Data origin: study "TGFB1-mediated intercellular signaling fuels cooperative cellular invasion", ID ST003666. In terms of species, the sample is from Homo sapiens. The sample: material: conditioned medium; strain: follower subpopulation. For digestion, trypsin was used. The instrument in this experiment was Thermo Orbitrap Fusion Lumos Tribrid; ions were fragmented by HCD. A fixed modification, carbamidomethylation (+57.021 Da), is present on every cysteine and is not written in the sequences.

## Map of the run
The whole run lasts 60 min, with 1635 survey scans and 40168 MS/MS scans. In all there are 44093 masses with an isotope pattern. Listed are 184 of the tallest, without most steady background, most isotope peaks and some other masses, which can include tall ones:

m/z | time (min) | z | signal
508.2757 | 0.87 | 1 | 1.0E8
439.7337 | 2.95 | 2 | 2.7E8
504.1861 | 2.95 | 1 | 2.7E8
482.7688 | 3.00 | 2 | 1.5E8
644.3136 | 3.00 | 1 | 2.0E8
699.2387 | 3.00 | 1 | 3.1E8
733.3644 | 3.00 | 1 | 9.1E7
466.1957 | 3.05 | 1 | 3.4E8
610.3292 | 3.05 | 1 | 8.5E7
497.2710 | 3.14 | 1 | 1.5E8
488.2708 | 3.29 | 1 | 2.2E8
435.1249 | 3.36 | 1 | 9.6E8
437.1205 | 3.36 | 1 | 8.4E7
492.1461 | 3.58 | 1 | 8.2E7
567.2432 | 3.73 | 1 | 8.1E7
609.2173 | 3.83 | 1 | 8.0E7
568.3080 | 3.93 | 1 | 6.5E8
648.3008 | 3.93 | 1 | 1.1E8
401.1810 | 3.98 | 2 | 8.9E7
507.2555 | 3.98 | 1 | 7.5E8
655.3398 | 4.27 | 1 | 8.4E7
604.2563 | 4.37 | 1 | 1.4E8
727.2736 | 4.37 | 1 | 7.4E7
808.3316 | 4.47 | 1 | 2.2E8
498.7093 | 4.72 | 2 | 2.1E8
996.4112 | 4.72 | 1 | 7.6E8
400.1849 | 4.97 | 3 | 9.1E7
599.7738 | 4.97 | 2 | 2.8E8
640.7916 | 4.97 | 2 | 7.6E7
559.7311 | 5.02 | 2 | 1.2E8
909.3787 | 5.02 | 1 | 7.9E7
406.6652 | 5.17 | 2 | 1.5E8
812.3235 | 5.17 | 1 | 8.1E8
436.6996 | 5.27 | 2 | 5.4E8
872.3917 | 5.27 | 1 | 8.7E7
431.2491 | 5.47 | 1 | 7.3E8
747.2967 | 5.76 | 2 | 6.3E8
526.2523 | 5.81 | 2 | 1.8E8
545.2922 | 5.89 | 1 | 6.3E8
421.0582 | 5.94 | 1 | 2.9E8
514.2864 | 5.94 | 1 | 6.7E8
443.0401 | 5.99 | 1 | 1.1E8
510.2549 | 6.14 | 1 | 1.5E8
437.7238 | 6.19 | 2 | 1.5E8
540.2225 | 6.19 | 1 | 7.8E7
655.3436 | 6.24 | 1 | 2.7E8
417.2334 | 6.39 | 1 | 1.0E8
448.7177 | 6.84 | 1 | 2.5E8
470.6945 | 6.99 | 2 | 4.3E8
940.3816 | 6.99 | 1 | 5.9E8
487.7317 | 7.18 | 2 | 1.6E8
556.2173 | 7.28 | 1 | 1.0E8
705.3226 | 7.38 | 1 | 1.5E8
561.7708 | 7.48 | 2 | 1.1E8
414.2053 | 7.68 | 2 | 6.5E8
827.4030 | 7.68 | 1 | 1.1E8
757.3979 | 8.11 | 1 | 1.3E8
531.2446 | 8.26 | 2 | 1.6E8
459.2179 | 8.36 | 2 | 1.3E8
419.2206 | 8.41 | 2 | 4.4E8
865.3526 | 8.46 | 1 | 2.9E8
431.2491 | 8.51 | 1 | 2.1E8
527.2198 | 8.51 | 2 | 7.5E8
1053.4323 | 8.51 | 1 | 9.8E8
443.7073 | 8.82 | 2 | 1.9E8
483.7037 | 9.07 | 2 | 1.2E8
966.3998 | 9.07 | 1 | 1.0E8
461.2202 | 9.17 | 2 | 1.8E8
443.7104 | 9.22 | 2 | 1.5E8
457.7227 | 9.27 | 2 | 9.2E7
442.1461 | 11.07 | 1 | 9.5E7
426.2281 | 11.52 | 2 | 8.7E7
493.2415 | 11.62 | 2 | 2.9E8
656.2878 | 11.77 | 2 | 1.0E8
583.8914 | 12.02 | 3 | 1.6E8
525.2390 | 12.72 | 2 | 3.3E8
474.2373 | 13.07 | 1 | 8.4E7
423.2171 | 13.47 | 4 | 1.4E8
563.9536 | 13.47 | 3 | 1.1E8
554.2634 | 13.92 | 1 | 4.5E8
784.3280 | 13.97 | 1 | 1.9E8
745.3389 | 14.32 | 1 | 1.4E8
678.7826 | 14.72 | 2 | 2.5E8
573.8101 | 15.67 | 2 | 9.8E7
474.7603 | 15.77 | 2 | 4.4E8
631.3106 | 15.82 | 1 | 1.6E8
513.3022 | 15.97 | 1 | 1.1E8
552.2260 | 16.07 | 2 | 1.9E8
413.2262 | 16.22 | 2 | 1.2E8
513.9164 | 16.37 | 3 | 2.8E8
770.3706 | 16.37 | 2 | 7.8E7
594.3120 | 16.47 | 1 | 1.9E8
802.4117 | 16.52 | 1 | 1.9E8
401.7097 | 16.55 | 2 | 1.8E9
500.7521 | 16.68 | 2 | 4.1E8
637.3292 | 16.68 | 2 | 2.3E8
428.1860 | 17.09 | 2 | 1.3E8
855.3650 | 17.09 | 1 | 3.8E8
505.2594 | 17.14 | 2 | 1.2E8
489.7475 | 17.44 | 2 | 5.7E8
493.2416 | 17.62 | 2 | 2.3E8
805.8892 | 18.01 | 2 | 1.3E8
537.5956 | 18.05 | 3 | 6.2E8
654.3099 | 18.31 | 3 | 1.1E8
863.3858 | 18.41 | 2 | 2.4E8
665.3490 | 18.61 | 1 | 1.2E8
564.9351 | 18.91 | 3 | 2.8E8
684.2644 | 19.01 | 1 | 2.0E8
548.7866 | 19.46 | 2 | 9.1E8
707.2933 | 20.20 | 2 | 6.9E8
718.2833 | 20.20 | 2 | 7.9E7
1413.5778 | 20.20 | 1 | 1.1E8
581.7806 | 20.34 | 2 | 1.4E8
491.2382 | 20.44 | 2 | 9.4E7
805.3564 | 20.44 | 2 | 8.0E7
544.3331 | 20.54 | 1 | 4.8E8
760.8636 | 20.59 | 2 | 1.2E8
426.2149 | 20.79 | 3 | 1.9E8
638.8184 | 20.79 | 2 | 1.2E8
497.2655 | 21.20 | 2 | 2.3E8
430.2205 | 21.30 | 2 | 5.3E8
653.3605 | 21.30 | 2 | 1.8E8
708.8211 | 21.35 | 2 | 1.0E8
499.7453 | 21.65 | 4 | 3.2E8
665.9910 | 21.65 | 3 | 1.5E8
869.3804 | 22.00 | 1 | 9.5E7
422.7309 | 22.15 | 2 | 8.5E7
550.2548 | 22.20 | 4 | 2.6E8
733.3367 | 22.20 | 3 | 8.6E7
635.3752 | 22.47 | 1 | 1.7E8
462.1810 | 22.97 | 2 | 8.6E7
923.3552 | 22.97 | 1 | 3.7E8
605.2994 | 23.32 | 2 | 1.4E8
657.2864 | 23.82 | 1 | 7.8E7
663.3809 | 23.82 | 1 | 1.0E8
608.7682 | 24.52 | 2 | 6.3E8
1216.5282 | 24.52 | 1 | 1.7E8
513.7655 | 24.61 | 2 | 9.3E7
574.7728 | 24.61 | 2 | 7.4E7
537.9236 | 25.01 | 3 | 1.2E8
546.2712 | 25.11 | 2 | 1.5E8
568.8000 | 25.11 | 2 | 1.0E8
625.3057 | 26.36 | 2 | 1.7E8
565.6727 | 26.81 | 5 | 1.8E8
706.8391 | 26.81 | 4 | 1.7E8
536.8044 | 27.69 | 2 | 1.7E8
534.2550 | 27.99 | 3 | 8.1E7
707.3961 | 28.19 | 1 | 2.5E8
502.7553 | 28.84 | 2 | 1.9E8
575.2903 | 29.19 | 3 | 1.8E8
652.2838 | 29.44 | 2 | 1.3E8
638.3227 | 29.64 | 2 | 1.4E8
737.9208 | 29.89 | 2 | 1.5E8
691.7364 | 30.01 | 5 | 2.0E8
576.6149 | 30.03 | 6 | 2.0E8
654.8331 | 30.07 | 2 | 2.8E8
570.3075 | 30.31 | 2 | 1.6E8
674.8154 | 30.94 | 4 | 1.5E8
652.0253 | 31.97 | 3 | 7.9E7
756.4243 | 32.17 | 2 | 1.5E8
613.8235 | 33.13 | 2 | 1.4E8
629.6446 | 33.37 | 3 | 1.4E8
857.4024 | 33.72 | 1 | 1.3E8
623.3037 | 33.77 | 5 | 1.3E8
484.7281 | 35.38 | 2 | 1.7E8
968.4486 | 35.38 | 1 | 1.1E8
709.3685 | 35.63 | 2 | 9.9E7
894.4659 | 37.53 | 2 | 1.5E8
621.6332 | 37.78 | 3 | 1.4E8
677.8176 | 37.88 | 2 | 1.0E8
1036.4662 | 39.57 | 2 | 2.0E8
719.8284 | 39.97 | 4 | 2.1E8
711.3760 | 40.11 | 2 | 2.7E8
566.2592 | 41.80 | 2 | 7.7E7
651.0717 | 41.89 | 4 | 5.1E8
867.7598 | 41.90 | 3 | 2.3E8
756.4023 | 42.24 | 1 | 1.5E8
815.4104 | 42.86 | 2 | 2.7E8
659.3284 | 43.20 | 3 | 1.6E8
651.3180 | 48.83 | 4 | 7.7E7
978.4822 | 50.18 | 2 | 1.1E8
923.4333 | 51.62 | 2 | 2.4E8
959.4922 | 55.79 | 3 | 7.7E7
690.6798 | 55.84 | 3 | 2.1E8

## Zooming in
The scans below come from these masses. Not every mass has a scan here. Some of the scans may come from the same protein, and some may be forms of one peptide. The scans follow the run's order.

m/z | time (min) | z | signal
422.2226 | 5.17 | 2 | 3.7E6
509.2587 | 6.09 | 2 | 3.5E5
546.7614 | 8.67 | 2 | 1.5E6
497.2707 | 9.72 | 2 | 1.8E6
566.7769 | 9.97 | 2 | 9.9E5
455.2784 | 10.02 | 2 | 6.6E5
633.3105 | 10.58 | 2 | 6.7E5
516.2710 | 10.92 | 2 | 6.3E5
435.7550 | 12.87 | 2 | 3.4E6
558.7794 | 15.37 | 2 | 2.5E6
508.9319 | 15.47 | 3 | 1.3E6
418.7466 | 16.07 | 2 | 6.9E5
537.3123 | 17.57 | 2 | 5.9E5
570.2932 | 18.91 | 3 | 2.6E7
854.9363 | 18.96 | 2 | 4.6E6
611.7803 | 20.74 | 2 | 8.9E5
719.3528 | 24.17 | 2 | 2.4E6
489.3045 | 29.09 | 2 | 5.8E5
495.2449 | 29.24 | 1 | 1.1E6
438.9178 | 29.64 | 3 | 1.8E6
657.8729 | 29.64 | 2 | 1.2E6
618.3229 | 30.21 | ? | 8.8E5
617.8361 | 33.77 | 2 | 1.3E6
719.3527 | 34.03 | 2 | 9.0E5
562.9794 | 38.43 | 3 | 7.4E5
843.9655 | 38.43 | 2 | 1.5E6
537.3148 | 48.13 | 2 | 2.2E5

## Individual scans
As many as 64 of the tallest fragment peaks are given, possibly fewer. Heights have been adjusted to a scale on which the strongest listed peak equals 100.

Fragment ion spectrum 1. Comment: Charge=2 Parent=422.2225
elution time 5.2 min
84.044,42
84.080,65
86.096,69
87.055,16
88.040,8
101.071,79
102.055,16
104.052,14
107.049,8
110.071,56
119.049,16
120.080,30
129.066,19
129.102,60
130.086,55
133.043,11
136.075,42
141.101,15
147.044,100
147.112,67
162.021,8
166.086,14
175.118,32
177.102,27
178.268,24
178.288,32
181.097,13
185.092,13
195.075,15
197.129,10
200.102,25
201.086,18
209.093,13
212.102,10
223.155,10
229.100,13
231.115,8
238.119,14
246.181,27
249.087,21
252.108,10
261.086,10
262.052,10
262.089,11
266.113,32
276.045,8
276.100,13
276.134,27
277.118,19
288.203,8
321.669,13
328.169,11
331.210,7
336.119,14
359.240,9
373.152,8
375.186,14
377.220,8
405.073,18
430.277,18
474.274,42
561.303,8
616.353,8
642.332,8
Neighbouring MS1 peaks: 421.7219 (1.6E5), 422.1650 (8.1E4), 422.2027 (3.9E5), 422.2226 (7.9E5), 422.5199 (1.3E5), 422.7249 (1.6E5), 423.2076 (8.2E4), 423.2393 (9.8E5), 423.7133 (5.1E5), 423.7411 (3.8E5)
Likeliest peptide: NPASPMVK [99%]
Annotated peaks:
| m/z | ion |
|---|---|
| 147.112 | y1 |
| 246.181 | y2 |
| 377.220 | y3 |
| 474.274 | y4 |
| 561.303 | y5 |
| 212.102 | b2 |
| 129.102 | y1-H2O |
| 130.086 | y1-NH3 |
| 195.075 | b2-NH3 |
| 266.113 | b3-NH3 |
| 87.055 | a1 |
| 328.169 | internal PMV |
| 84.080 | immonium K-NH3 |
| 104.052 | immonium M |

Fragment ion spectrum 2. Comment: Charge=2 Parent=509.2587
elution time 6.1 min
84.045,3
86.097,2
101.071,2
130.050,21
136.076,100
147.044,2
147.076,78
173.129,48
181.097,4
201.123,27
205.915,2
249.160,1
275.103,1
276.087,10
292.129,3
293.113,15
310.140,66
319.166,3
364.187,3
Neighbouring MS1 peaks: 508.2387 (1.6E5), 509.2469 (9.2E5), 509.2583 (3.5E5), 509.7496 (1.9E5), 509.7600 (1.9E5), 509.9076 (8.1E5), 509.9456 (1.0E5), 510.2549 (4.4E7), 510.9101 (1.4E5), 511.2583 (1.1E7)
Likeliest peptide: no peptide assigned

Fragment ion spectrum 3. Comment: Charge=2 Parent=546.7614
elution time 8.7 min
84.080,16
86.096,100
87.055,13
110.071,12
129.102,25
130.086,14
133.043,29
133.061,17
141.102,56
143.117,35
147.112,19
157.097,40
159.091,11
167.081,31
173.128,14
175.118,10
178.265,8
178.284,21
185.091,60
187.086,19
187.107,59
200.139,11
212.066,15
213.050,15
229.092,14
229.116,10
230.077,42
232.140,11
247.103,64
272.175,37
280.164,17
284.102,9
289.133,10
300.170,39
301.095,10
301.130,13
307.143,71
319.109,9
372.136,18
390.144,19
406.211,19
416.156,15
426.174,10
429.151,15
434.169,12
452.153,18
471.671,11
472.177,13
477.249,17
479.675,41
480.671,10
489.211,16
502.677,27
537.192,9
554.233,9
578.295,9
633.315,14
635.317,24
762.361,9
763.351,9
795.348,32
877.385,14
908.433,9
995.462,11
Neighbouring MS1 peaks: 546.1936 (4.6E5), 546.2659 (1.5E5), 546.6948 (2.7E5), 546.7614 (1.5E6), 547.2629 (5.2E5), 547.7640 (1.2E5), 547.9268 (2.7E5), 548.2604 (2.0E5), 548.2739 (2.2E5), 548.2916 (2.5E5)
Likeliest peptide: PSICGTAVCK [99%]
Annotated peaks:
| m/z | ion |
|---|---|
| 147.112 | y1 |
| 307.143 | y2 |
| 406.211 | y3 |
| 477.249 | y4 |
| 578.295 | y5 |
| 635.317 | y6 |
| 795.348 | y7 |
| 908.433 | y8 |
| 995.462 | y9 |
| 185.091 | b2 |
| 129.102 | y1-H2O |
| 130.086 | y1-NH3 |
| 289.133 | y2-H2O |
| 167.081 | b2-H2O |
| 280.164 | b3-H2O |
| 157.097 | a2 |
| 301.095 | internal CGT-H2O |
| 319.109 | internal CGT |
| 390.144 | internal CGTA |
| 84.080 | immonium K-NH3 |
| 86.096 | immonium L/I |
| 133.043 | immonium C(cam) |

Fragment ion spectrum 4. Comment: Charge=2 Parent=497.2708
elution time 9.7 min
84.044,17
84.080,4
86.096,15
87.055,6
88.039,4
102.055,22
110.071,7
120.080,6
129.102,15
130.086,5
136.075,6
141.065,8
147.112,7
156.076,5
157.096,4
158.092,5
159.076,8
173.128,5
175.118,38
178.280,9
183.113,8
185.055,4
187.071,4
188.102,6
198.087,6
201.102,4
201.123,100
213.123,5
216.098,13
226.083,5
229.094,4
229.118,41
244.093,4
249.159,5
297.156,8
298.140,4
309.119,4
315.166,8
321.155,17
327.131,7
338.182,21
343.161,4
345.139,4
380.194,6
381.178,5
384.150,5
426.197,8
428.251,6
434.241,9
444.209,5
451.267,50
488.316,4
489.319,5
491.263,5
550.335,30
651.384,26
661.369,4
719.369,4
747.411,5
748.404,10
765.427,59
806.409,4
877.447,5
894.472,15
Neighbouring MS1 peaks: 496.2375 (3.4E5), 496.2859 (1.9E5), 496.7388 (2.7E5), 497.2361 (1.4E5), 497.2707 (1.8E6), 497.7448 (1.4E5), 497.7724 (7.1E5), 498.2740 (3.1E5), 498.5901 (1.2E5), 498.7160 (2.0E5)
Likeliest peptide: VENTVIYR [99%]
Annotated peaks:
| m/z | ion |
|---|---|
| 175.118 | y1 |
| 338.182 | y2 |
| 451.267 | y3 |
| 550.335 | y4 |
| 651.384 | y5 |
| 765.427 | y6 |
| 894.472 | y7 |
| 229.118 | b2 |
| 343.161 | b3 |
| 444.209 | b4 |
| 158.092 | y1-NH3 |
| 321.155 | y2-NH3 |
| 434.241 | y3-NH3 |
| 747.411 | y6-H2O |
| 748.404 | y6-NH3 |
| 877.447 | y7-NH3 |
| 426.197 | b4-H2O |
| 201.123 | a2 |
| 315.166 | a3 |
| 188.102 | internal NT-CO |
| 198.087 | internal NT-H2O |
| 216.098 | internal NT |
| 226.083 | internal EN-H2O |
| 244.093 | internal EN |
| 327.131 | internal ENT-H2O |
| 345.139 | internal ENT |
| 428.251 | internal NTVI |
| 84.044 | immonium E-H2O |
| 86.096 | immonium L/I |
| 87.055 | immonium N |
| 102.055 | immonium E |
| 136.075 | immonium Y |

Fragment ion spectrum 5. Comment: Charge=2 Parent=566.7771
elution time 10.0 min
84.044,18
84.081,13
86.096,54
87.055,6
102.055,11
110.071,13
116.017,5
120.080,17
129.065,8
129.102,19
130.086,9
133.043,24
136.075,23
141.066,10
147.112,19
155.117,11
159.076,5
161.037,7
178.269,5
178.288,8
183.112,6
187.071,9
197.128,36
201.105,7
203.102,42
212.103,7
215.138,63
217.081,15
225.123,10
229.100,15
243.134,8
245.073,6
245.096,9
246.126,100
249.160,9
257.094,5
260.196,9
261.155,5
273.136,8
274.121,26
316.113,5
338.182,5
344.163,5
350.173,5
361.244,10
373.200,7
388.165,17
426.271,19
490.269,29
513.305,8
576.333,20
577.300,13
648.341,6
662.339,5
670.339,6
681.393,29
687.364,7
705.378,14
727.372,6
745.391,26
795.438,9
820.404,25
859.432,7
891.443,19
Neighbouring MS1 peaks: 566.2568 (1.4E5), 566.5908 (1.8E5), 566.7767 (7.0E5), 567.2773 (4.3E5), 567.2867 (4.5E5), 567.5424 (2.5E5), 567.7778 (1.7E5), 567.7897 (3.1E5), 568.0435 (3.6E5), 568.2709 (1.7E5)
Likeliest peptide: CLNPASPM[+15.9949]VK [90%]; or CLNPASP[+15.9949]MVK [5%]
Annotated peaks, taking the likeliest candidate:
| m/z | ion |
|---|---|
| 147.112 | y1 |
| 490.269 | y4 |
| 577.300 | y5 |
| 648.341 | y6 |
| 745.391 | y7 |
| 373.200 | y7++ |
| 859.432 | y8 |
| 274.121 | b2 |
| 388.165 | b3 |
| 129.102 | y1-H2O |
| 130.086 | y1-NH3 |
| 426.271 | y4-CH4SO |
| 513.305 | y5-CH4SO |
| 681.393 | y7-CH4SO |
| 727.372 | y7-H2O |
| 795.438 | y8-CH4SO |
| 133.043 | a1 |
| 246.126 | a2 |
| 344.163 | internal PM[+15.9949]V |
| 84.081 | immonium K-NH3 |
| 86.096 | immonium L/I |
| 87.055 | immonium N |

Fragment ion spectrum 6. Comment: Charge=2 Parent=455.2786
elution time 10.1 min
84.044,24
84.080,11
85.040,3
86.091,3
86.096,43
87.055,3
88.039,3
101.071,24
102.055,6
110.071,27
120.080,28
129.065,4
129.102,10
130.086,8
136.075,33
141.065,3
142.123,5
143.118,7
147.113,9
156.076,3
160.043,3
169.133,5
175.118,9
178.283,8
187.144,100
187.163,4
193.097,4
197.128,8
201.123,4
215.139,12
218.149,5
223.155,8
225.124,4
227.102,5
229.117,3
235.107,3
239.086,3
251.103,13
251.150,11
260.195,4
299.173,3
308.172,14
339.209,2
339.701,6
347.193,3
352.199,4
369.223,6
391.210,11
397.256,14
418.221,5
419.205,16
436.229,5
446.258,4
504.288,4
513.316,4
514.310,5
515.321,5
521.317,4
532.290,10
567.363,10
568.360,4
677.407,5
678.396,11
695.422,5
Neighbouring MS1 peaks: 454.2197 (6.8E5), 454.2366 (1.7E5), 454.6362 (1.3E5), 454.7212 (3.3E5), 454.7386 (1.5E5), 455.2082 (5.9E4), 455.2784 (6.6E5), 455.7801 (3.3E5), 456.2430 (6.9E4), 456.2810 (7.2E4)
Likeliest peptide: TLQGIHLK [98%]
Annotated peaks:
| m/z | ion |
|---|---|
| 147.113 | y1 |
| 260.195 | y2 |
| 397.256 | y3 |
| 567.363 | y5 |
| 695.422 | y6 |
| 215.139 | b2 |
| 129.102 | y1-H2O |
| 130.086 | y1-NH3 |
| 678.396 | y6-NH3 |
| 339.701 | y6-NH3++ |
| 197.128 | b2-H2O |
| 187.144 | a2 |
| 223.155 | internal IH-CO |
| 251.150 | internal IH |
| 299.173 | internal LQG |
| 308.172 | internal GIH |
| 436.229 | internal QGIH |
| 84.044 | immonium Q-NH3 |
| 84.080 | immonium K-NH3 |
| 86.096 | immonium L/I |
| 101.071 | immonium Q |
| 110.071 | immonium H |

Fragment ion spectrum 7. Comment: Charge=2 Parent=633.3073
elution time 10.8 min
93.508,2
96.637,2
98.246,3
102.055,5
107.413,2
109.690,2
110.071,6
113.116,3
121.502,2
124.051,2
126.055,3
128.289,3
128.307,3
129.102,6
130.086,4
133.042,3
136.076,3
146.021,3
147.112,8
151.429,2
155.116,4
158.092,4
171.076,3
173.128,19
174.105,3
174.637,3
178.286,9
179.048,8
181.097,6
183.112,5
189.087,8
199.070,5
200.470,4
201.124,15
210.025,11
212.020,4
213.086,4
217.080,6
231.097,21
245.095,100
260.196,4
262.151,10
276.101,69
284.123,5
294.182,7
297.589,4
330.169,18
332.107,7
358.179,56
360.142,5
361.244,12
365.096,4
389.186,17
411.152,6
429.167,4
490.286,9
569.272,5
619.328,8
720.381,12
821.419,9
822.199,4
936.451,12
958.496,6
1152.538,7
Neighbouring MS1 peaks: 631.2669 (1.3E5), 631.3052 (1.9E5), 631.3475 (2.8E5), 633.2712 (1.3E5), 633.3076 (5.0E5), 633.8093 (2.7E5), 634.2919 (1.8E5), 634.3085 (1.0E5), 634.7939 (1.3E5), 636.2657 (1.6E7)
Likeliest peptide: LSEDTTEETLK [99%]
Annotated peaks:
| m/z | ion |
|---|---|
| 147.112 | y1 |
| 260.196 | y2 |
| 361.244 | y3 |
| 490.286 | y4 |
| 619.328 | y5 |
| 720.381 | y6 |
| 821.419 | y7 |
| 936.451 | y8 |
| 201.124 | b2 |
| 330.169 | b3 |
| 129.102 | y1-H2O |
| 130.086 | y1-NH3 |
| 183.112 | b2-H2O |
| 173.128 | a2 |
| 332.107 | internal SED |
| 360.142 | internal TEE |
| 102.055 | immonium E |

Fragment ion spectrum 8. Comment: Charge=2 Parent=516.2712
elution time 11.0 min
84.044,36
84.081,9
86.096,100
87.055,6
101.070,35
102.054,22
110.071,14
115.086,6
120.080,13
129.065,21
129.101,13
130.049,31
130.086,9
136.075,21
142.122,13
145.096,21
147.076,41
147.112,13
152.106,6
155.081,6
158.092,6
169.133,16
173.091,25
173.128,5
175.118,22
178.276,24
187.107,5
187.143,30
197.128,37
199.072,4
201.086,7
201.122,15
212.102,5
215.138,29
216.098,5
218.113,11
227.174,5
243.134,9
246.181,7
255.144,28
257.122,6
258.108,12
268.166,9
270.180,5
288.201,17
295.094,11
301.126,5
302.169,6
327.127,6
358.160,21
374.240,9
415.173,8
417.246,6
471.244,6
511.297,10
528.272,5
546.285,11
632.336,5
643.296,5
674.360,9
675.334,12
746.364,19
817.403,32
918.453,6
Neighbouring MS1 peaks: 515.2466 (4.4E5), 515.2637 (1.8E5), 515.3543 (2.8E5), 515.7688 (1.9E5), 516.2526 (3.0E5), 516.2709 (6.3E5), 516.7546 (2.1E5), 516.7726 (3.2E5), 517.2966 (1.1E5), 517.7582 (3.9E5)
Likeliest peptide: LTAAEEELR [99%]
Annotated peaks:
| m/z | ion |
|---|---|
| 175.118 | y1 |
| 288.201 | y2 |
| 417.246 | y3 |
| 546.285 | y4 |
| 675.334 | y5 |
| 746.364 | y6 |
| 817.403 | y7 |
| 918.453 | y8 |
| 215.138 | b2 |
| 158.092 | y1-NH3 |
| 528.272 | y4-H2O |
| 197.128 | b2-H2O |
| 268.166 | b3-H2O |
| 187.143 | a2 |
| 84.044 | immonium E-H2O |
| 86.096 | immonium L/I |
| 102.054 | immonium E |

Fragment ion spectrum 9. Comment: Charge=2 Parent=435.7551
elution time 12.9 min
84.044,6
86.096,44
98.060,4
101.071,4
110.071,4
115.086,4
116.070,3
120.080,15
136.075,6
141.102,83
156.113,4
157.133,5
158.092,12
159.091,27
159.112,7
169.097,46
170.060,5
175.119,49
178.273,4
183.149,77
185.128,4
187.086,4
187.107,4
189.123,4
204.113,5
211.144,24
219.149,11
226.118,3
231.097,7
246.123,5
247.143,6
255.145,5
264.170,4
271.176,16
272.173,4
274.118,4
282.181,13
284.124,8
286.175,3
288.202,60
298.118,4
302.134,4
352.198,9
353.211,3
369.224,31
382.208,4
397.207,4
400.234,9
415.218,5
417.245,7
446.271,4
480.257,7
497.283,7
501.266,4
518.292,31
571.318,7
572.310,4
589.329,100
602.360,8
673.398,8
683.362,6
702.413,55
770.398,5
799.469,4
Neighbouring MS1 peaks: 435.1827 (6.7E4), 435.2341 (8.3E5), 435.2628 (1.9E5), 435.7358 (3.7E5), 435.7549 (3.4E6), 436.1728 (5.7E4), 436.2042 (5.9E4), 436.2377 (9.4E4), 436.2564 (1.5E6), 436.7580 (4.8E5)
Likeliest peptide: APLATELR [99%]
Annotated peaks:
| m/z | ion |
|---|---|
| 175.119 | y1 |
| 288.202 | y2 |
| 417.245 | y3 |
| 518.292 | y4 |
| 589.329 | y5 |
| 702.413 | y6 |
| 799.469 | y7 |
| 400.234 | y7++ |
| 169.097 | b2 |
| 282.181 | b3 |
| 158.092 | y1-NH3 |
| 271.176 | y2-NH3 |
| 501.266 | y4-NH3 |
| 571.318 | y5-H2O |
| 264.170 | b3-H2O |
| 141.102 | a2 |
| 157.133 | internal LA-CO |
| 183.149 | internal PL-CO |
| 185.128 | internal LA |
| 211.144 | internal PL |
| 231.097 | internal TE |
| 284.124 | internal ATE-H2O |
| 286.175 | internal LAT |
| 302.134 | internal ATE |
| 415.218 | internal LATE |
| 84.044 | immonium E-H2O |
| 86.096 | immonium L/I |

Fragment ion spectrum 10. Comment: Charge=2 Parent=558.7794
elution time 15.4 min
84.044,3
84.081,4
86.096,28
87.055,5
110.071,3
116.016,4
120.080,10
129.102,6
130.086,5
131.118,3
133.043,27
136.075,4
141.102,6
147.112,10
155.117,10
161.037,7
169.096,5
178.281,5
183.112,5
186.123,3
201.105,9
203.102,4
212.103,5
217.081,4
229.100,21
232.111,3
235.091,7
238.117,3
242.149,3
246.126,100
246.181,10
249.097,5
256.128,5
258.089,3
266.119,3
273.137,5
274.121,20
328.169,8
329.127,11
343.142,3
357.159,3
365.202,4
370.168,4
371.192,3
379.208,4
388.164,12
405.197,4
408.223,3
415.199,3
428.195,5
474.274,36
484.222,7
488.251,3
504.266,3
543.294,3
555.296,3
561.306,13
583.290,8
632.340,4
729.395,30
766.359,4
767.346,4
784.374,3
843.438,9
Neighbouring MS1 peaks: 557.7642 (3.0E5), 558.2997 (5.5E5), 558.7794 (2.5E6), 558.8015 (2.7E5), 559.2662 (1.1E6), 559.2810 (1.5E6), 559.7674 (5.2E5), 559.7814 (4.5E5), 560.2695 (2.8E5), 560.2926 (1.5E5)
Relative to scan 5, the neutral mass is about 16.00 Da lighter. The peaks in common include scan 5's b2, b3 and y1. Shifted by that mass, divided by the ion's charge: that scan's y4 to 474.274, y5 to 561.306, y6 to 632.340, y7 to 729.395, y7++ to 365.202.
Likeliest peptide: CLNPASPMVK [99%]
Annotated peaks:
| m/z | ion |
|---|---|
| 147.112 | y1 |
| 246.181 | y2 |
| 474.274 | y4 |
| 561.306 | y5 |
| 632.340 | y6 |
| 729.395 | y7 |
| 365.202 | y7++ |
| 843.438 | y8 |
| 274.121 | b2 |
| 388.164 | b3 |
| 129.102 | y1-H2O |
| 130.086 | y1-NH3 |
| 543.294 | y5-H2O |
| 133.043 | a1 |
| 246.126 | a2 |
| 141.102 | internal PA-CO |
| 169.096 | internal PA |
| 201.105 | internal PM-CO |
| 212.103 | internal NP |
| 229.100 | internal PM |
| 238.117 | internal PAS-H2O |
| 256.128 | internal PAS |
| 328.169 | internal PMV |
| 415.199 | internal SPMV |
| 484.222 | internal PASPM |
| 583.290 | internal PASPMV |
| 84.081 | immonium K-NH3 |
| 86.096 | immonium L/I |
| 87.055 | immonium N |

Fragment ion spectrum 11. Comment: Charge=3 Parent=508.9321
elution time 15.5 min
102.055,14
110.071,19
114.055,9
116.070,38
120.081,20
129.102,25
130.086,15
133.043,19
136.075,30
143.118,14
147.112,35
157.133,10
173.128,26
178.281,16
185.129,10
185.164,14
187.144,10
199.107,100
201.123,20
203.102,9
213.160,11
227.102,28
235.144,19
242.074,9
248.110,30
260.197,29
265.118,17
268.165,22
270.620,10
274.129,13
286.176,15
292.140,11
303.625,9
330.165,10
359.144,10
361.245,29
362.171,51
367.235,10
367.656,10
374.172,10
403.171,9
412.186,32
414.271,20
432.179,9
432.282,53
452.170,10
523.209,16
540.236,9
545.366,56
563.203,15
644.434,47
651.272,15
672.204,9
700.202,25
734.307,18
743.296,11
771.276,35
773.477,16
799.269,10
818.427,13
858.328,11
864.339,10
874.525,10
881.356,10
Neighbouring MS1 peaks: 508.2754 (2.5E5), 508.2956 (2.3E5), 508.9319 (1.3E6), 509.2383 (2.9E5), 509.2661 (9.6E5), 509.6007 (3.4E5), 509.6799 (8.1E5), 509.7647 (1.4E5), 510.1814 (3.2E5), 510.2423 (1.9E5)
Likeliest peptide: GPHCAQTEVIATLK [99%]
Annotated peaks:
| m/z | ion |
|---|---|
| 147.112 | y1 |
| 260.197 | y2 |
| 361.245 | y3 |
| 432.282 | y4 |
| 545.366 | y5 |
| 644.434 | y6 |
| 773.477 | y7 |
| 874.525 | y8 |
| 292.140 | b3 |
| 452.170 | b4 |
| 523.209 | b5 |
| 651.272 | b6 |
| 881.356 | b8 |
| 129.102 | y1-H2O |
| 130.086 | y1-NH3 |
| 414.271 | y4-H2O |
| 274.129 | b3-H2O |
| 734.307 | b7-H2O |
| 367.656 | b7-H2O++ |
| 864.339 | b8-NH3 |
| 432.179 | b8-H2O++ |
| 268.165 | internal IAT-H2O |
| 286.176 | internal IAT |
| 330.165 | internal TEV |
| 102.055 | immonium E |
| 110.071 | immonium H |
| 133.043 | immonium C(cam) |

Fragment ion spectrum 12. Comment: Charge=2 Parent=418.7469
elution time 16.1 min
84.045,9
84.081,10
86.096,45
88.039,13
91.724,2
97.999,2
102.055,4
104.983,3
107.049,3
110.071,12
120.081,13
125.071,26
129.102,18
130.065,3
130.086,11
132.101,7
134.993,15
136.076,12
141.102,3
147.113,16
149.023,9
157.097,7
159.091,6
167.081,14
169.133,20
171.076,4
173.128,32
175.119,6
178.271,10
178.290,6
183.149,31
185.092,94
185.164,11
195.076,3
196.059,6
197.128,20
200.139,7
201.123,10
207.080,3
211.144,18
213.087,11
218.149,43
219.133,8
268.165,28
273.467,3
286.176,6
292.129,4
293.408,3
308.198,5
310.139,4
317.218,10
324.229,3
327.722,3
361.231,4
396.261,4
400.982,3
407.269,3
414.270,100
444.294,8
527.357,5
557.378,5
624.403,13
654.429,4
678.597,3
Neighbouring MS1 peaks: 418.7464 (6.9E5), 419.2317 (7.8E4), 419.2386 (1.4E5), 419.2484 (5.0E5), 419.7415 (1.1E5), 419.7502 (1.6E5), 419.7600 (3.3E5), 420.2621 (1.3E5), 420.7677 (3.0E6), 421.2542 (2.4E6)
Likeliest peptide: DPPIPVAK [99%]
Annotated peaks:
| m/z | ion |
|---|---|
| 147.113 | y1 |
| 218.149 | y2 |
| 317.218 | y3 |
| 414.270 | y4 |
| 527.357 | y5 |
| 624.403 | y6 |
| 361.231 | y7++ |
| 213.087 | b2 |
| 310.139 | b3 |
| 129.102 | y1-H2O |
| 130.086 | y1-NH3 |
| 200.139 | y2-H2O |
| 201.123 | y2-NH3 |
| 396.261 | y4-H2O |
| 195.076 | b2-H2O |
| 292.129 | b3-H2O |
| 88.039 | a1 |
| 185.092 | a2 |
| 169.133 | internal PV-CO |
| 183.149 | internal PI-CO |
| 197.128 | internal PV |
| 211.144 | internal PI |
| 268.165 | internal PVA |
| 308.198 | internal PPI |
| 84.081 | immonium K-NH3 |
| 86.096 | immonium L/I |

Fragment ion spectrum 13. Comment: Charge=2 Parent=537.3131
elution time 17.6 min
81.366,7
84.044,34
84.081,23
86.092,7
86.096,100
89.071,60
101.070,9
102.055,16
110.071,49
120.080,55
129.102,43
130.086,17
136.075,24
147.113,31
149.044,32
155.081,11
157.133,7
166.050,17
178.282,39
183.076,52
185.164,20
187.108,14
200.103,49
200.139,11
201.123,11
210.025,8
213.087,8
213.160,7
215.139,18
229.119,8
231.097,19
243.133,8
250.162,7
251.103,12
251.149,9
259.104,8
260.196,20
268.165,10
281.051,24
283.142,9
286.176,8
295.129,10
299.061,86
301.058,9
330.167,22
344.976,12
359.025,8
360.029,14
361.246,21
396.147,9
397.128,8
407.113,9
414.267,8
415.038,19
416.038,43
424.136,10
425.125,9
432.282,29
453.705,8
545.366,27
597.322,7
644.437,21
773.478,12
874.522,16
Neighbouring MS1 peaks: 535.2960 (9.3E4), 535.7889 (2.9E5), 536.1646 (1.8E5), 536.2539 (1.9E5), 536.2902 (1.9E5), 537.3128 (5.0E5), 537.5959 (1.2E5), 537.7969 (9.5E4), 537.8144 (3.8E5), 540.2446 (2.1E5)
Compared with scan 11, the neutral mass is about 451.16 Da lighter. Recurring here: scan 11's y1, y2, y3, y4, y5, y6, y7 and y8. Shifted by that mass: that scan's b6 to 200.103 (b2 here).
Likeliest peptide: AQTEVIATLK [99%]
Annotated peaks:
| m/z | ion |
|---|---|
| 147.113 | y1 |
| 260.196 | y2 |
| 361.246 | y3 |
| 432.282 | y4 |
| 545.366 | y5 |
| 644.437 | y6 |
| 773.478 | y7 |
| 874.522 | y8 |
| 200.103 | b2 |
| 129.102 | y1-H2O |
| 130.086 | y1-NH3 |
| 414.267 | y4-H2O |
| 183.076 | b2-NH3 |
| 283.142 | b3-H2O |
| 268.165 | internal IAT-H2O |
| 286.176 | internal IAT |
| 330.167 | internal TEV |
| 84.044 | immonium E-H2O |
| 84.081 | immonium K-NH3 |
| 86.096 | immonium L/I |
| 101.070 | immonium Q |
| 102.055 | immonium E |

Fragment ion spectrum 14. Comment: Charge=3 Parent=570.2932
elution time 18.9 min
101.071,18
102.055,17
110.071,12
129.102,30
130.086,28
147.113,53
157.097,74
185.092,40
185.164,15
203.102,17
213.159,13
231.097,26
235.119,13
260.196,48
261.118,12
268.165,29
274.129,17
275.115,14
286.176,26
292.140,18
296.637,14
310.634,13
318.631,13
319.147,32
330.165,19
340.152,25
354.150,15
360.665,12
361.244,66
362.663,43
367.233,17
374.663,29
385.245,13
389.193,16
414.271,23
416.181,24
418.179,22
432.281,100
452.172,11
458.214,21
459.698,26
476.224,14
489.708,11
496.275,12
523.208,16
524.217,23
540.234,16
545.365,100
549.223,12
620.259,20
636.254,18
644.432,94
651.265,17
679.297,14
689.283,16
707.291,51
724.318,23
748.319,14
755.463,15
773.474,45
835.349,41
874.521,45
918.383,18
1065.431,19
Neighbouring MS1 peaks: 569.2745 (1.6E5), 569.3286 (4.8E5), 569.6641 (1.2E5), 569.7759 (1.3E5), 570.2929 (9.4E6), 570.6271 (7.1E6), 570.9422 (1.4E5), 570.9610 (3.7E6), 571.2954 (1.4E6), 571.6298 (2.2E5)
Relative to scan 11, this peptide measures about 184.08 Da heavier. Shared peaks include that scan's y1, y2, y3, y4, y5, y6, y7 and y8. Shifted by that mass: scan 11's b3 to 476.224 (b5 here), b4 to 636.254 (b6 here), b5 to 707.291 (b7 here), b6 to 835.349 (b8 here), b8 to 1065.431 (b10 here).
Likeliest peptide: SPGPHCAQTEVIATLK [99%]
Annotated peaks:
| m/z | ion |
|---|---|
| 147.113 | y1 |
| 260.196 | y2 |
| 361.244 | y3 |
| 432.281 | y4 |
| 545.365 | y5 |
| 644.432 | y6 |
| 773.474 | y7 |
| 874.521 | y8 |
| 185.092 | b2 |
| 476.224 | b5 |
| 636.254 | b6 |
| 318.631 | b6++ |
| 707.291 | b7 |
| 354.150 | b7++ |
| 835.349 | b8 |
| 418.179 | b8++ |
| 1065.431 | b10 |
| 129.102 | y1-H2O |
| 130.086 | y1-NH3 |
| 414.271 | y4-H2O |
| 755.463 | y7-H2O |
| 458.214 | b5-H2O |
| 689.283 | b7-H2O |
| 918.383 | b9-H2O |
| 459.698 | b9-H2O++ |
| 524.217 | b10-H2O++ |
| 157.097 | a2 |
| 679.297 | a7 |
| 185.164 | internal VI-CO |
| 203.102 | internal TE-CO |
| 213.159 | internal VI |
| 231.097 | internal TE |
| 235.119 | internal PH |
| 268.165 | internal IAT-H2O |
| 286.176 | internal IAT |
| 292.140 | internal GPH |
| 330.165 | internal TEV |
| 385.245 | internal VIAT |
| 389.193 | internal PGPH |
| 452.172 | internal GPHC |
| 549.223 | internal PGPHC |
| 620.259 | internal PGPHCA |
| 101.071 | immonium Q |
| 102.055 | immonium E |
| 110.071 | immonium H |

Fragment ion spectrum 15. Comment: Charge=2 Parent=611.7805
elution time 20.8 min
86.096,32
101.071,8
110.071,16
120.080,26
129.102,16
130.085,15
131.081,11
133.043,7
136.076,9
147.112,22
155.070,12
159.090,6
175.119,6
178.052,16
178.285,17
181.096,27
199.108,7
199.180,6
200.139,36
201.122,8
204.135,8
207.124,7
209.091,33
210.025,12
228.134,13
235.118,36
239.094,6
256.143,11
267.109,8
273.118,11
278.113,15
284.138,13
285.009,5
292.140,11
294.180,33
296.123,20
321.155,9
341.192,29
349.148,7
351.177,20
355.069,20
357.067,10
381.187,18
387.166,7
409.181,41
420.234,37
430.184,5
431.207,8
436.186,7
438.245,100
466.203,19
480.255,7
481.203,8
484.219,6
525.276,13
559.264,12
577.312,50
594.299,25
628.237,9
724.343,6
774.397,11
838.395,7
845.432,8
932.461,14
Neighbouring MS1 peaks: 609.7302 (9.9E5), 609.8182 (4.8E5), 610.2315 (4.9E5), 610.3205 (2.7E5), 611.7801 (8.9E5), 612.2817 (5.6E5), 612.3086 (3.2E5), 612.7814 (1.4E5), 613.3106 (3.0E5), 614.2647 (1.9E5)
Likeliest peptide: EPSANM[+15.9949]PWFK [99%]
Annotated peaks:
| m/z | ion |
|---|---|
| 147.112 | y1 |
| 294.180 | y2 |
| 480.255 | y3 |
| 577.312 | y4 |
| 724.343 | y5 |
| 838.395 | y6 |
| 129.102 | y1-H2O |
| 130.085 | y1-NH3 |
| 845.432 | y7-CH4SO |
| 932.461 | y8-CH4SO |
| 209.091 | b2-H2O |
| 296.123 | b3-H2O |
| 481.203 | b5-H2O |
| 628.237 | b6-H2O |
| 199.108 | a2 |
| 273.118 | internal SAN |
| 431.207 | internal PWF |
| 120.080 | immonium F |
| 159.090 | immonium W |

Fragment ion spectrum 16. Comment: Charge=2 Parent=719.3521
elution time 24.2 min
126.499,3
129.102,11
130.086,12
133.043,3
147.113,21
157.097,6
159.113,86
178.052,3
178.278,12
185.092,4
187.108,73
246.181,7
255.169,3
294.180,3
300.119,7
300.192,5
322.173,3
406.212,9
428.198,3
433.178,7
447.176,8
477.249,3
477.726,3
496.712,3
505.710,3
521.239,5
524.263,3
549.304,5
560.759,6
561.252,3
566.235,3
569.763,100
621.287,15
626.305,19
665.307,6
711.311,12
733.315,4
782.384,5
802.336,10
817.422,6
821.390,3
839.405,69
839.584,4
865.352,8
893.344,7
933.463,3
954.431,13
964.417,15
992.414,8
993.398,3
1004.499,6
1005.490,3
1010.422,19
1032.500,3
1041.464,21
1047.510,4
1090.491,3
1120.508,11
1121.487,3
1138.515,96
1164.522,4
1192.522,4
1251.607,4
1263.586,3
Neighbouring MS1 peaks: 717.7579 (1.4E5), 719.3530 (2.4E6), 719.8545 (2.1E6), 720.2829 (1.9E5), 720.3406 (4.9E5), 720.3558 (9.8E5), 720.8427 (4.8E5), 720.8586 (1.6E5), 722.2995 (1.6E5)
Likeliest peptide: unassigned

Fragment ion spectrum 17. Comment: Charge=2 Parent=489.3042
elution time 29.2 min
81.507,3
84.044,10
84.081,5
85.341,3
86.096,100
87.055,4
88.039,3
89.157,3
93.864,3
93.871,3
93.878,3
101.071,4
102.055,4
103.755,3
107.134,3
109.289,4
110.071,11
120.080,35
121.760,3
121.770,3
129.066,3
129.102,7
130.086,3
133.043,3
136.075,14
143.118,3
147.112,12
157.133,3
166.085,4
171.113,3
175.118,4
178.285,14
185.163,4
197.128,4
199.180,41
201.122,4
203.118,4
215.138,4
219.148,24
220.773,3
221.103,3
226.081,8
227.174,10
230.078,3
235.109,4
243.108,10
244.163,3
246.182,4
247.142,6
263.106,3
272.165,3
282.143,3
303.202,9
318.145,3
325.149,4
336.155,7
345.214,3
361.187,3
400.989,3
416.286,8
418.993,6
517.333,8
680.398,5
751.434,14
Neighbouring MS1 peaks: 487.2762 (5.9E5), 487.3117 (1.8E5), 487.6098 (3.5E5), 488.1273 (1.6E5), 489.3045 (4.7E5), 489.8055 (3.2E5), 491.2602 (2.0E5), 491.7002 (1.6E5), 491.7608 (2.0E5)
Likeliest peptide: LLAYTLGVK [99%]
Annotated peaks:
| m/z | ion |
|---|---|
| 147.112 | y1 |
| 246.182 | y2 |
| 303.202 | y3 |
| 416.286 | y4 |
| 517.333 | y5 |
| 680.398 | y6 |
| 751.434 | y7 |
| 227.174 | b2 |
| 129.102 | y1-H2O |
| 130.086 | y1-NH3 |
| 199.180 | a2 |
| 143.118 | internal LG-CO |
| 171.113 | internal LG |
| 197.128 | internal TL-H2O |
| 215.138 | internal TL |
| 235.109 | internal AY |
| 318.145 | internal AYT-H2O |
| 336.155 | internal AYT |
| 84.081 | immonium K-NH3 |
| 86.096 | immonium L/I |
| 136.075 | immonium Y |

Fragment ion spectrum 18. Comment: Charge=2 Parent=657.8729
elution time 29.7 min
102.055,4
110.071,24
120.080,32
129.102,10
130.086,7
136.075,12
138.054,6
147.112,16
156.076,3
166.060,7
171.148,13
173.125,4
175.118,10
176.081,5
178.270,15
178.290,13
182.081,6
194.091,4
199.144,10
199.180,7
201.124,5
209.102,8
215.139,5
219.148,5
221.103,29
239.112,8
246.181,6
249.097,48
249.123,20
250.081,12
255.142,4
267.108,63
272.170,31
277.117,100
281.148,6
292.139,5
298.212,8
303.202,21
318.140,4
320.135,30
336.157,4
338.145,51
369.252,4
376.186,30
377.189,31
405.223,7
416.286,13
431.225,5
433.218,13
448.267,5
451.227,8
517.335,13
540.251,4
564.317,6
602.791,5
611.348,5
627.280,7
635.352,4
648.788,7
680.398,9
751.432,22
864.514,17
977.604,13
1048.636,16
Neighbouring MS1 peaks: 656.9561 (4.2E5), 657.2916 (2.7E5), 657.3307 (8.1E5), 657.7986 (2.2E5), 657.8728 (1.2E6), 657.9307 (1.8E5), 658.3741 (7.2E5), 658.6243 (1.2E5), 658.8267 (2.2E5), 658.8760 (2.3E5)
Compared with scan 17, the neutral mass is about 337.14 Da heavier. Recurring here: that scan's y1, y2, y3, y4, y5, y6 and y7. Moved by the same mass: scan 17's b2 to 564.317 (b5 here).
Likeliest peptide: EHALLAYTLGVK [99%]
Annotated peaks:
| m/z | ion |
|---|---|
| 147.112 | y1 |
| 246.181 | y2 |
| 303.202 | y3 |
| 416.286 | y4 |
| 517.335 | y5 |
| 680.398 | y6 |
| 751.432 | y7 |
| 864.514 | y8 |
| 977.604 | y9 |
| 1048.636 | y10 |
| 267.108 | b2 |
| 338.145 | b3 |
| 451.227 | b4 |
| 564.317 | b5 |
| 635.352 | b6 |
| 129.102 | y1-H2O |
| 130.086 | y1-NH3 |
| 249.097 | b2-H2O |
| 320.135 | b3-H2O |
| 433.218 | b4-H2O |
| 102.055 | a1 |
| 239.112 | a2 |
| 209.102 | internal HA |
| 215.139 | internal TL |
| 298.212 | internal ALL |
| 336.157 | internal AYT |
| 110.071 | immonium H |
| 136.075 | immonium Y |

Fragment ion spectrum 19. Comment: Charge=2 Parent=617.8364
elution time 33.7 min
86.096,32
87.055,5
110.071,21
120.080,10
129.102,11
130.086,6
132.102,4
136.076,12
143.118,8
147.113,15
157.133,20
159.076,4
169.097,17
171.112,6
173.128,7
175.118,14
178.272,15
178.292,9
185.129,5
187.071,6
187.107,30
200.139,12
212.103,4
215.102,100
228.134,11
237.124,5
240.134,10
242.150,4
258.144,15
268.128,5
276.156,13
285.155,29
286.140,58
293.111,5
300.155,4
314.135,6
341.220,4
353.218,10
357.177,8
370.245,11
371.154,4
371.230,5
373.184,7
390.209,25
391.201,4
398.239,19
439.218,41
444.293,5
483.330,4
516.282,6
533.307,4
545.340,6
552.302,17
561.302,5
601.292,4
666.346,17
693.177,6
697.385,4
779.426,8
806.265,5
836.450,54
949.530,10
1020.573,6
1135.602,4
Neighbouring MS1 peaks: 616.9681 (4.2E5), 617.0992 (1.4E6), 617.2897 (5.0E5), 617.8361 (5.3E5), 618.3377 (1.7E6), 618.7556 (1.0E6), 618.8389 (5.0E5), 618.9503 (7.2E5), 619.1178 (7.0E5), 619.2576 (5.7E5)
Likeliest peptide: VDALGLNIYEK [99%]
Annotated peaks:
| m/z | ion |
|---|---|
| 147.113 | y1 |
| 276.156 | y2 |
| 439.218 | y3 |
| 552.302 | y4 |
| 666.346 | y5 |
| 779.426 | y6 |
| 836.450 | y7 |
| 949.530 | y8 |
| 1020.573 | y9 |
| 1135.602 | y10 |
| 215.102 | b2 |
| 286.140 | b3 |
| 129.102 | y1-H2O |
| 130.086 | y1-NH3 |
| 268.128 | b3-H2O |
| 187.107 | a2 |
| 258.144 | a3 |
| 143.118 | internal LG-CO |
| 157.133 | internal AL-CO |
| 159.076 | internal DA-CO |
| 171.112 | internal LG |
| 185.129 | internal AL |
| 187.071 | internal DA |
| 200.139 | internal LN-CO |
| 228.134 | internal LN |
| 242.150 | internal ALG |
| 285.155 | internal GLN |
| 293.111 | internal YE |
| 300.155 | internal DAL |
| 341.220 | internal LNI |
| 357.177 | internal DALG |
| 398.239 | internal LGLN |
| 86.096 | immonium L/I |
| 87.055 | immonium N |
| 136.076 | immonium Y |

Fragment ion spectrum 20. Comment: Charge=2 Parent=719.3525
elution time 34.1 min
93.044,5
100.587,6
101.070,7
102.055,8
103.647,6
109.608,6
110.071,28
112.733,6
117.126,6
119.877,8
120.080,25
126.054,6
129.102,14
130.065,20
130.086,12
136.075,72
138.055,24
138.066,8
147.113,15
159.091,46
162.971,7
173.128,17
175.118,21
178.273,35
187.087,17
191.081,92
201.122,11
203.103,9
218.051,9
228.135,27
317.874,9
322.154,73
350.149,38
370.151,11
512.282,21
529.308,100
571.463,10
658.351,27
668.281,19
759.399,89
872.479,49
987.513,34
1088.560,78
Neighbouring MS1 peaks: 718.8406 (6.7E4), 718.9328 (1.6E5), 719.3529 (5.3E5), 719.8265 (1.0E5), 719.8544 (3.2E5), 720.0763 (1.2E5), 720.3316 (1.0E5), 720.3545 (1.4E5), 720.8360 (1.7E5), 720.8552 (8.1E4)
Likeliest peptide: YWTDITEPSIGR [99%]
Annotated peaks:
| m/z | ion |
|---|---|
| 175.118 | y1 |
| 529.308 | y5 |
| 658.351 | y6 |
| 759.399 | y7 |
| 872.479 | y8 |
| 987.513 | y9 |
| 1088.560 | y10 |
| 350.149 | b2 |
| 512.282 | y5-NH3 |
| 322.154 | a2 |
| 173.128 | internal SI-CO |
| 201.122 | internal SI |
| 102.055 | immonium E |
| 136.075 | immonium Y |
| 159.091 | immonium W |

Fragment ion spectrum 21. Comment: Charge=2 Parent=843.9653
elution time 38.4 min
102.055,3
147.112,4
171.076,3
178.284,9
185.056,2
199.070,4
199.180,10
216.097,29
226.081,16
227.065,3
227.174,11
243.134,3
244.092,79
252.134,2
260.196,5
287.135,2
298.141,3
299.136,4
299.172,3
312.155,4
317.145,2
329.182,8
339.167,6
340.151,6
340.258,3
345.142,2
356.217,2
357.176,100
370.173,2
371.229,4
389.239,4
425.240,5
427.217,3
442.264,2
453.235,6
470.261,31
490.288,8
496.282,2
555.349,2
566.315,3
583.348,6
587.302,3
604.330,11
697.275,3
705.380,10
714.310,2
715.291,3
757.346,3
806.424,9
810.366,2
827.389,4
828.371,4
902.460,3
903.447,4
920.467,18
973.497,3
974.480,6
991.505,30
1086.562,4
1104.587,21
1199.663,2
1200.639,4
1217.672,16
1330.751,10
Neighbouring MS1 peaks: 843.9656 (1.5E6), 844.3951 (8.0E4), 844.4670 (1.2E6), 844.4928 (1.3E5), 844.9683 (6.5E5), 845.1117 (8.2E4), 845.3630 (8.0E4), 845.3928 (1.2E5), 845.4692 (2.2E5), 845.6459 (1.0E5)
Likeliest peptide: NEIIILANTTNTELK [99%]
Annotated peaks:
| m/z | ion |
|---|---|
| 147.112 | y1 |
| 260.196 | y2 |
| 389.239 | y3 |
| 490.288 | y4 |
| 604.330 | y5 |
| 705.380 | y6 |
| 806.424 | y7 |
| 920.467 | y8 |
| 991.505 | y9 |
| 1104.587 | y10 |
| 1217.672 | y11 |
| 1330.751 | y12 |
| 244.092 | b2 |
| 357.176 | b3 |
| 470.261 | b4 |
| 583.348 | b5 |
| 371.229 | y3-H2O |
| 587.302 | y5-NH3 |
| 902.460 | y8-H2O |
| 903.447 | y8-NH3 |
| 973.497 | y9-H2O |
| 974.480 | y9-NH3 |
| 1199.663 | y11-H2O |
| 1200.639 | y11-NH3 |
| 226.081 | b2-H2O |
| 227.065 | b2-NH3 |
| 339.167 | b3-H2O |
| 340.151 | b3-NH3 |
| 453.235 | b4-NH3 |
| 566.315 | b5-NH3 |
| 216.097 | a2 |
| 329.182 | a3 |
| 442.264 | a4 |
| 555.349 | a5 |
| 199.180 | internal II-CO |
| 227.174 | internal II |
| 243.134 | internal EI |
| 287.135 | internal ANT |
| 299.136 | internal NTT-H2O |
| 299.172 | internal LAN |
| 317.145 | internal NTT |
| 340.258 | internal III |
| 345.142 | internal NTE |
| 356.217 | internal EII |
| 102.055 | immonium E |

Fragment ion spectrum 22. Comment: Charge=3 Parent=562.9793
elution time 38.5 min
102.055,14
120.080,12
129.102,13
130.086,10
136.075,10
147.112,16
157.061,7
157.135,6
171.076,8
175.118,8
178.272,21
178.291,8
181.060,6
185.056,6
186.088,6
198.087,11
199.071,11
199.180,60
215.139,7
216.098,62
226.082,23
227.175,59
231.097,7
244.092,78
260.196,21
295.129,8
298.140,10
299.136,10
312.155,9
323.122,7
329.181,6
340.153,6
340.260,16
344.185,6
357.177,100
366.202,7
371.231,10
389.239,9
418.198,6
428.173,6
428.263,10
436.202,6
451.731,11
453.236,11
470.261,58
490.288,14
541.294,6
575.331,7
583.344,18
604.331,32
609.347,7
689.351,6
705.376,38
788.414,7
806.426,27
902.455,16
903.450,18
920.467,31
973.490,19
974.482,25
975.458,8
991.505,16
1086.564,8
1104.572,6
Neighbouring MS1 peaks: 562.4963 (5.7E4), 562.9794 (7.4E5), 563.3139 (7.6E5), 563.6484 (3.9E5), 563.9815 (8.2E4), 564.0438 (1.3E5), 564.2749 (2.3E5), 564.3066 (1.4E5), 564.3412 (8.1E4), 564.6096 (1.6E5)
Same neutral mass as scan 21, in a different charge state and at about the same time. The peaks in common include that scan's y2, y3, y4, y5, y6, y7, y8 and y9.
Likeliest peptide: NEIIILANTTNTELK [99%]
Annotated peaks:
| m/z | ion |
|---|---|
| 147.112 | y1 |
| 260.196 | y2 |
| 389.239 | y3 |
| 490.288 | y4 |
| 604.331 | y5 |
| 705.376 | y6 |
| 806.426 | y7 |
| 920.467 | y8 |
| 991.505 | y9 |
| 244.092 | b2 |
| 357.177 | b3 |
| 470.261 | b4 |
| 583.344 | b5 |
| 129.102 | y1-H2O |
| 130.086 | y1-NH3 |
| 371.231 | y3-H2O |
| 344.185 | y6-H2O++ |
| 788.414 | y7-H2O |
| 902.455 | y8-H2O |
| 451.731 | y8-H2O++ |
| 973.490 | y9-H2O |
| 974.482 | y9-NH3 |
| 226.082 | b2-H2O |
| 340.153 | b3-NH3 |
| 453.236 | b4-NH3 |
| 216.098 | a2 |
| 329.181 | a3 |
| 186.088 | internal AN |
| 199.180 | internal II-CO |
| 227.175 | internal II |
| 231.097 | internal TE |
| 340.260 | internal III |
| 102.055 | immonium E |
| 903.450 | y8-H2O M+1 |

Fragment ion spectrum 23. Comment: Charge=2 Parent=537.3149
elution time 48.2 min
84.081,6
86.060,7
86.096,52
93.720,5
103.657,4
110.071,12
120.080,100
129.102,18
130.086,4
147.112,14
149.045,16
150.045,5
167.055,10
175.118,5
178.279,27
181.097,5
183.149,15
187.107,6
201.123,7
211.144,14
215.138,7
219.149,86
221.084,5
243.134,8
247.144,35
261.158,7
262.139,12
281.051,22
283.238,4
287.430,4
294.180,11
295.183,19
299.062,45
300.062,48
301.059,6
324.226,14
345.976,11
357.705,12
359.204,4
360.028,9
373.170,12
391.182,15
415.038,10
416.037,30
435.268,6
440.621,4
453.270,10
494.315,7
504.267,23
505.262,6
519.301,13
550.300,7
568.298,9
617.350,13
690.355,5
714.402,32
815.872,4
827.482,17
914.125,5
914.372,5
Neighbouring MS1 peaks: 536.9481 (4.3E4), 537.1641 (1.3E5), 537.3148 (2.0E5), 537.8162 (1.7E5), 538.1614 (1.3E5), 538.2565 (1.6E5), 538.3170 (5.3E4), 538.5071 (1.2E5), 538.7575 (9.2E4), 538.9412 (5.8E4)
Likeliest peptide: FVLPLLEDK [99%]
Annotated peaks:
| m/z | ion |
|---|---|
| 147.112 | y1 |
| 262.139 | y2 |
| 391.182 | y3 |
| 504.267 | y4 |
| 617.350 | y5 |
| 714.402 | y6 |
| 357.705 | y6++ |
| 827.482 | y7 |
| 247.144 | b2 |
| 129.102 | y1-H2O |
| 130.086 | y1-NH3 |
| 373.170 | y3-H2O |
| 219.149 | a2 |
| 183.149 | internal LP-CO |
| 211.144 | internal LP |
| 215.138 | internal LE-CO |
| 243.134 | internal LE |
| 324.226 | internal LPL |
| 453.270 | internal PLLE |
| 568.298 | internal PLLED |
| 84.081 | immonium K-NH3 |
| 86.096 | immonium L/I |
| 120.080 | immonium F |

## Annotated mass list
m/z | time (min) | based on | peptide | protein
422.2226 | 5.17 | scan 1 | NPASPMVK | CXCL2
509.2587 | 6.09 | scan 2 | unassigned | -
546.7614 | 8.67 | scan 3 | PSICGTAVCK | PROS1
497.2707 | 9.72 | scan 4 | VENTVIYR | PROS1
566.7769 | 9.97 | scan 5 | CLNPASPM[+15.9949]VK (site uncertain) | CXCL2
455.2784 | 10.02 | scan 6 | TLQGIHLK | CXCL2 (or a close relative)
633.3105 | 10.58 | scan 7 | LSEDTTEETLK | NCL
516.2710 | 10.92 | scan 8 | LTAAEEELR | TWF1
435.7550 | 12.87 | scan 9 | APLATELR | CXCL2
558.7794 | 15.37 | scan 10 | CLNPASPMVK | CXCL2
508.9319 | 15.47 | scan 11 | GPHCAQTEVIATLK | CXCL2 (or a close relative)
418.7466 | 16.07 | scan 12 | DPPIPVAK | PDIA4
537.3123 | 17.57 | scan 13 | AQTEVIATLK | CXCL2 (or a close relative)
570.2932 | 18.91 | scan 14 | SPGPHCAQTEVIATLK | CXCL2 (or a close relative)
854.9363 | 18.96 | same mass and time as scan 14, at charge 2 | SPGPHCAQTEVIATLK | CXCL2 (or a close relative)
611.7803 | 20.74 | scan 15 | EPSANM[+15.9949]PWFK | EEF1A1 (or a close relative)
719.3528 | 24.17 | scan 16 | unassigned | -
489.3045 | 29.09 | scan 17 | LLAYTLGVK | EEF1A1 (or a close relative)
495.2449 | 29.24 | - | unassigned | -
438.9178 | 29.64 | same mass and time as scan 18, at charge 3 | EHALLAYTLGVK | EEF1A1 (or a close relative)
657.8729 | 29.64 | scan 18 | EHALLAYTLGVK | EEF1A1 (or a close relative)
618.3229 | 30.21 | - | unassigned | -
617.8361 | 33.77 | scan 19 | VDALGLNIYEK | EZR
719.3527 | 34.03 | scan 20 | YWTDITEPSIGR | NID1
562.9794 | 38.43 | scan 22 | NEIIILANTTNTELK | TWF1
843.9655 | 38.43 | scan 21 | NEIIILANTTNTELK | TWF1
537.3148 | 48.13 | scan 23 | FVLPLLEDK | TWF1

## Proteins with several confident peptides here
- Scans 1, 5, 6, 9, 10, 11, 13 and 14: 7 peptides of C-X-C motif chemokine 2 (CXCL2, P19875). These scans cover residues 35-42, 48-55, 64-79 and 85-94 of its 107 residues. 4 of the peptides could also come from a close relative.
- Scans 3 and 4: 2 peptides of Vitamin K-dependent protein S (PROS1, P07225). These scans cover residues 209-218 and 554-561 of its 676 residues.
- Scans 8, 21, 22 and 23: 3 peptides of Twinfilin-1 (TWF1, Q12792). These scans cover residues 56-64, 147-155 and 209-223 of its 350 residues.
- Scans 15, 17 and 18: 3 peptides of Elongation factor 1-alpha 1 (EEF1A1, P68104). These scans cover residues 135-146 and 203-212 of its 462 residues. Each could also come from a close relative.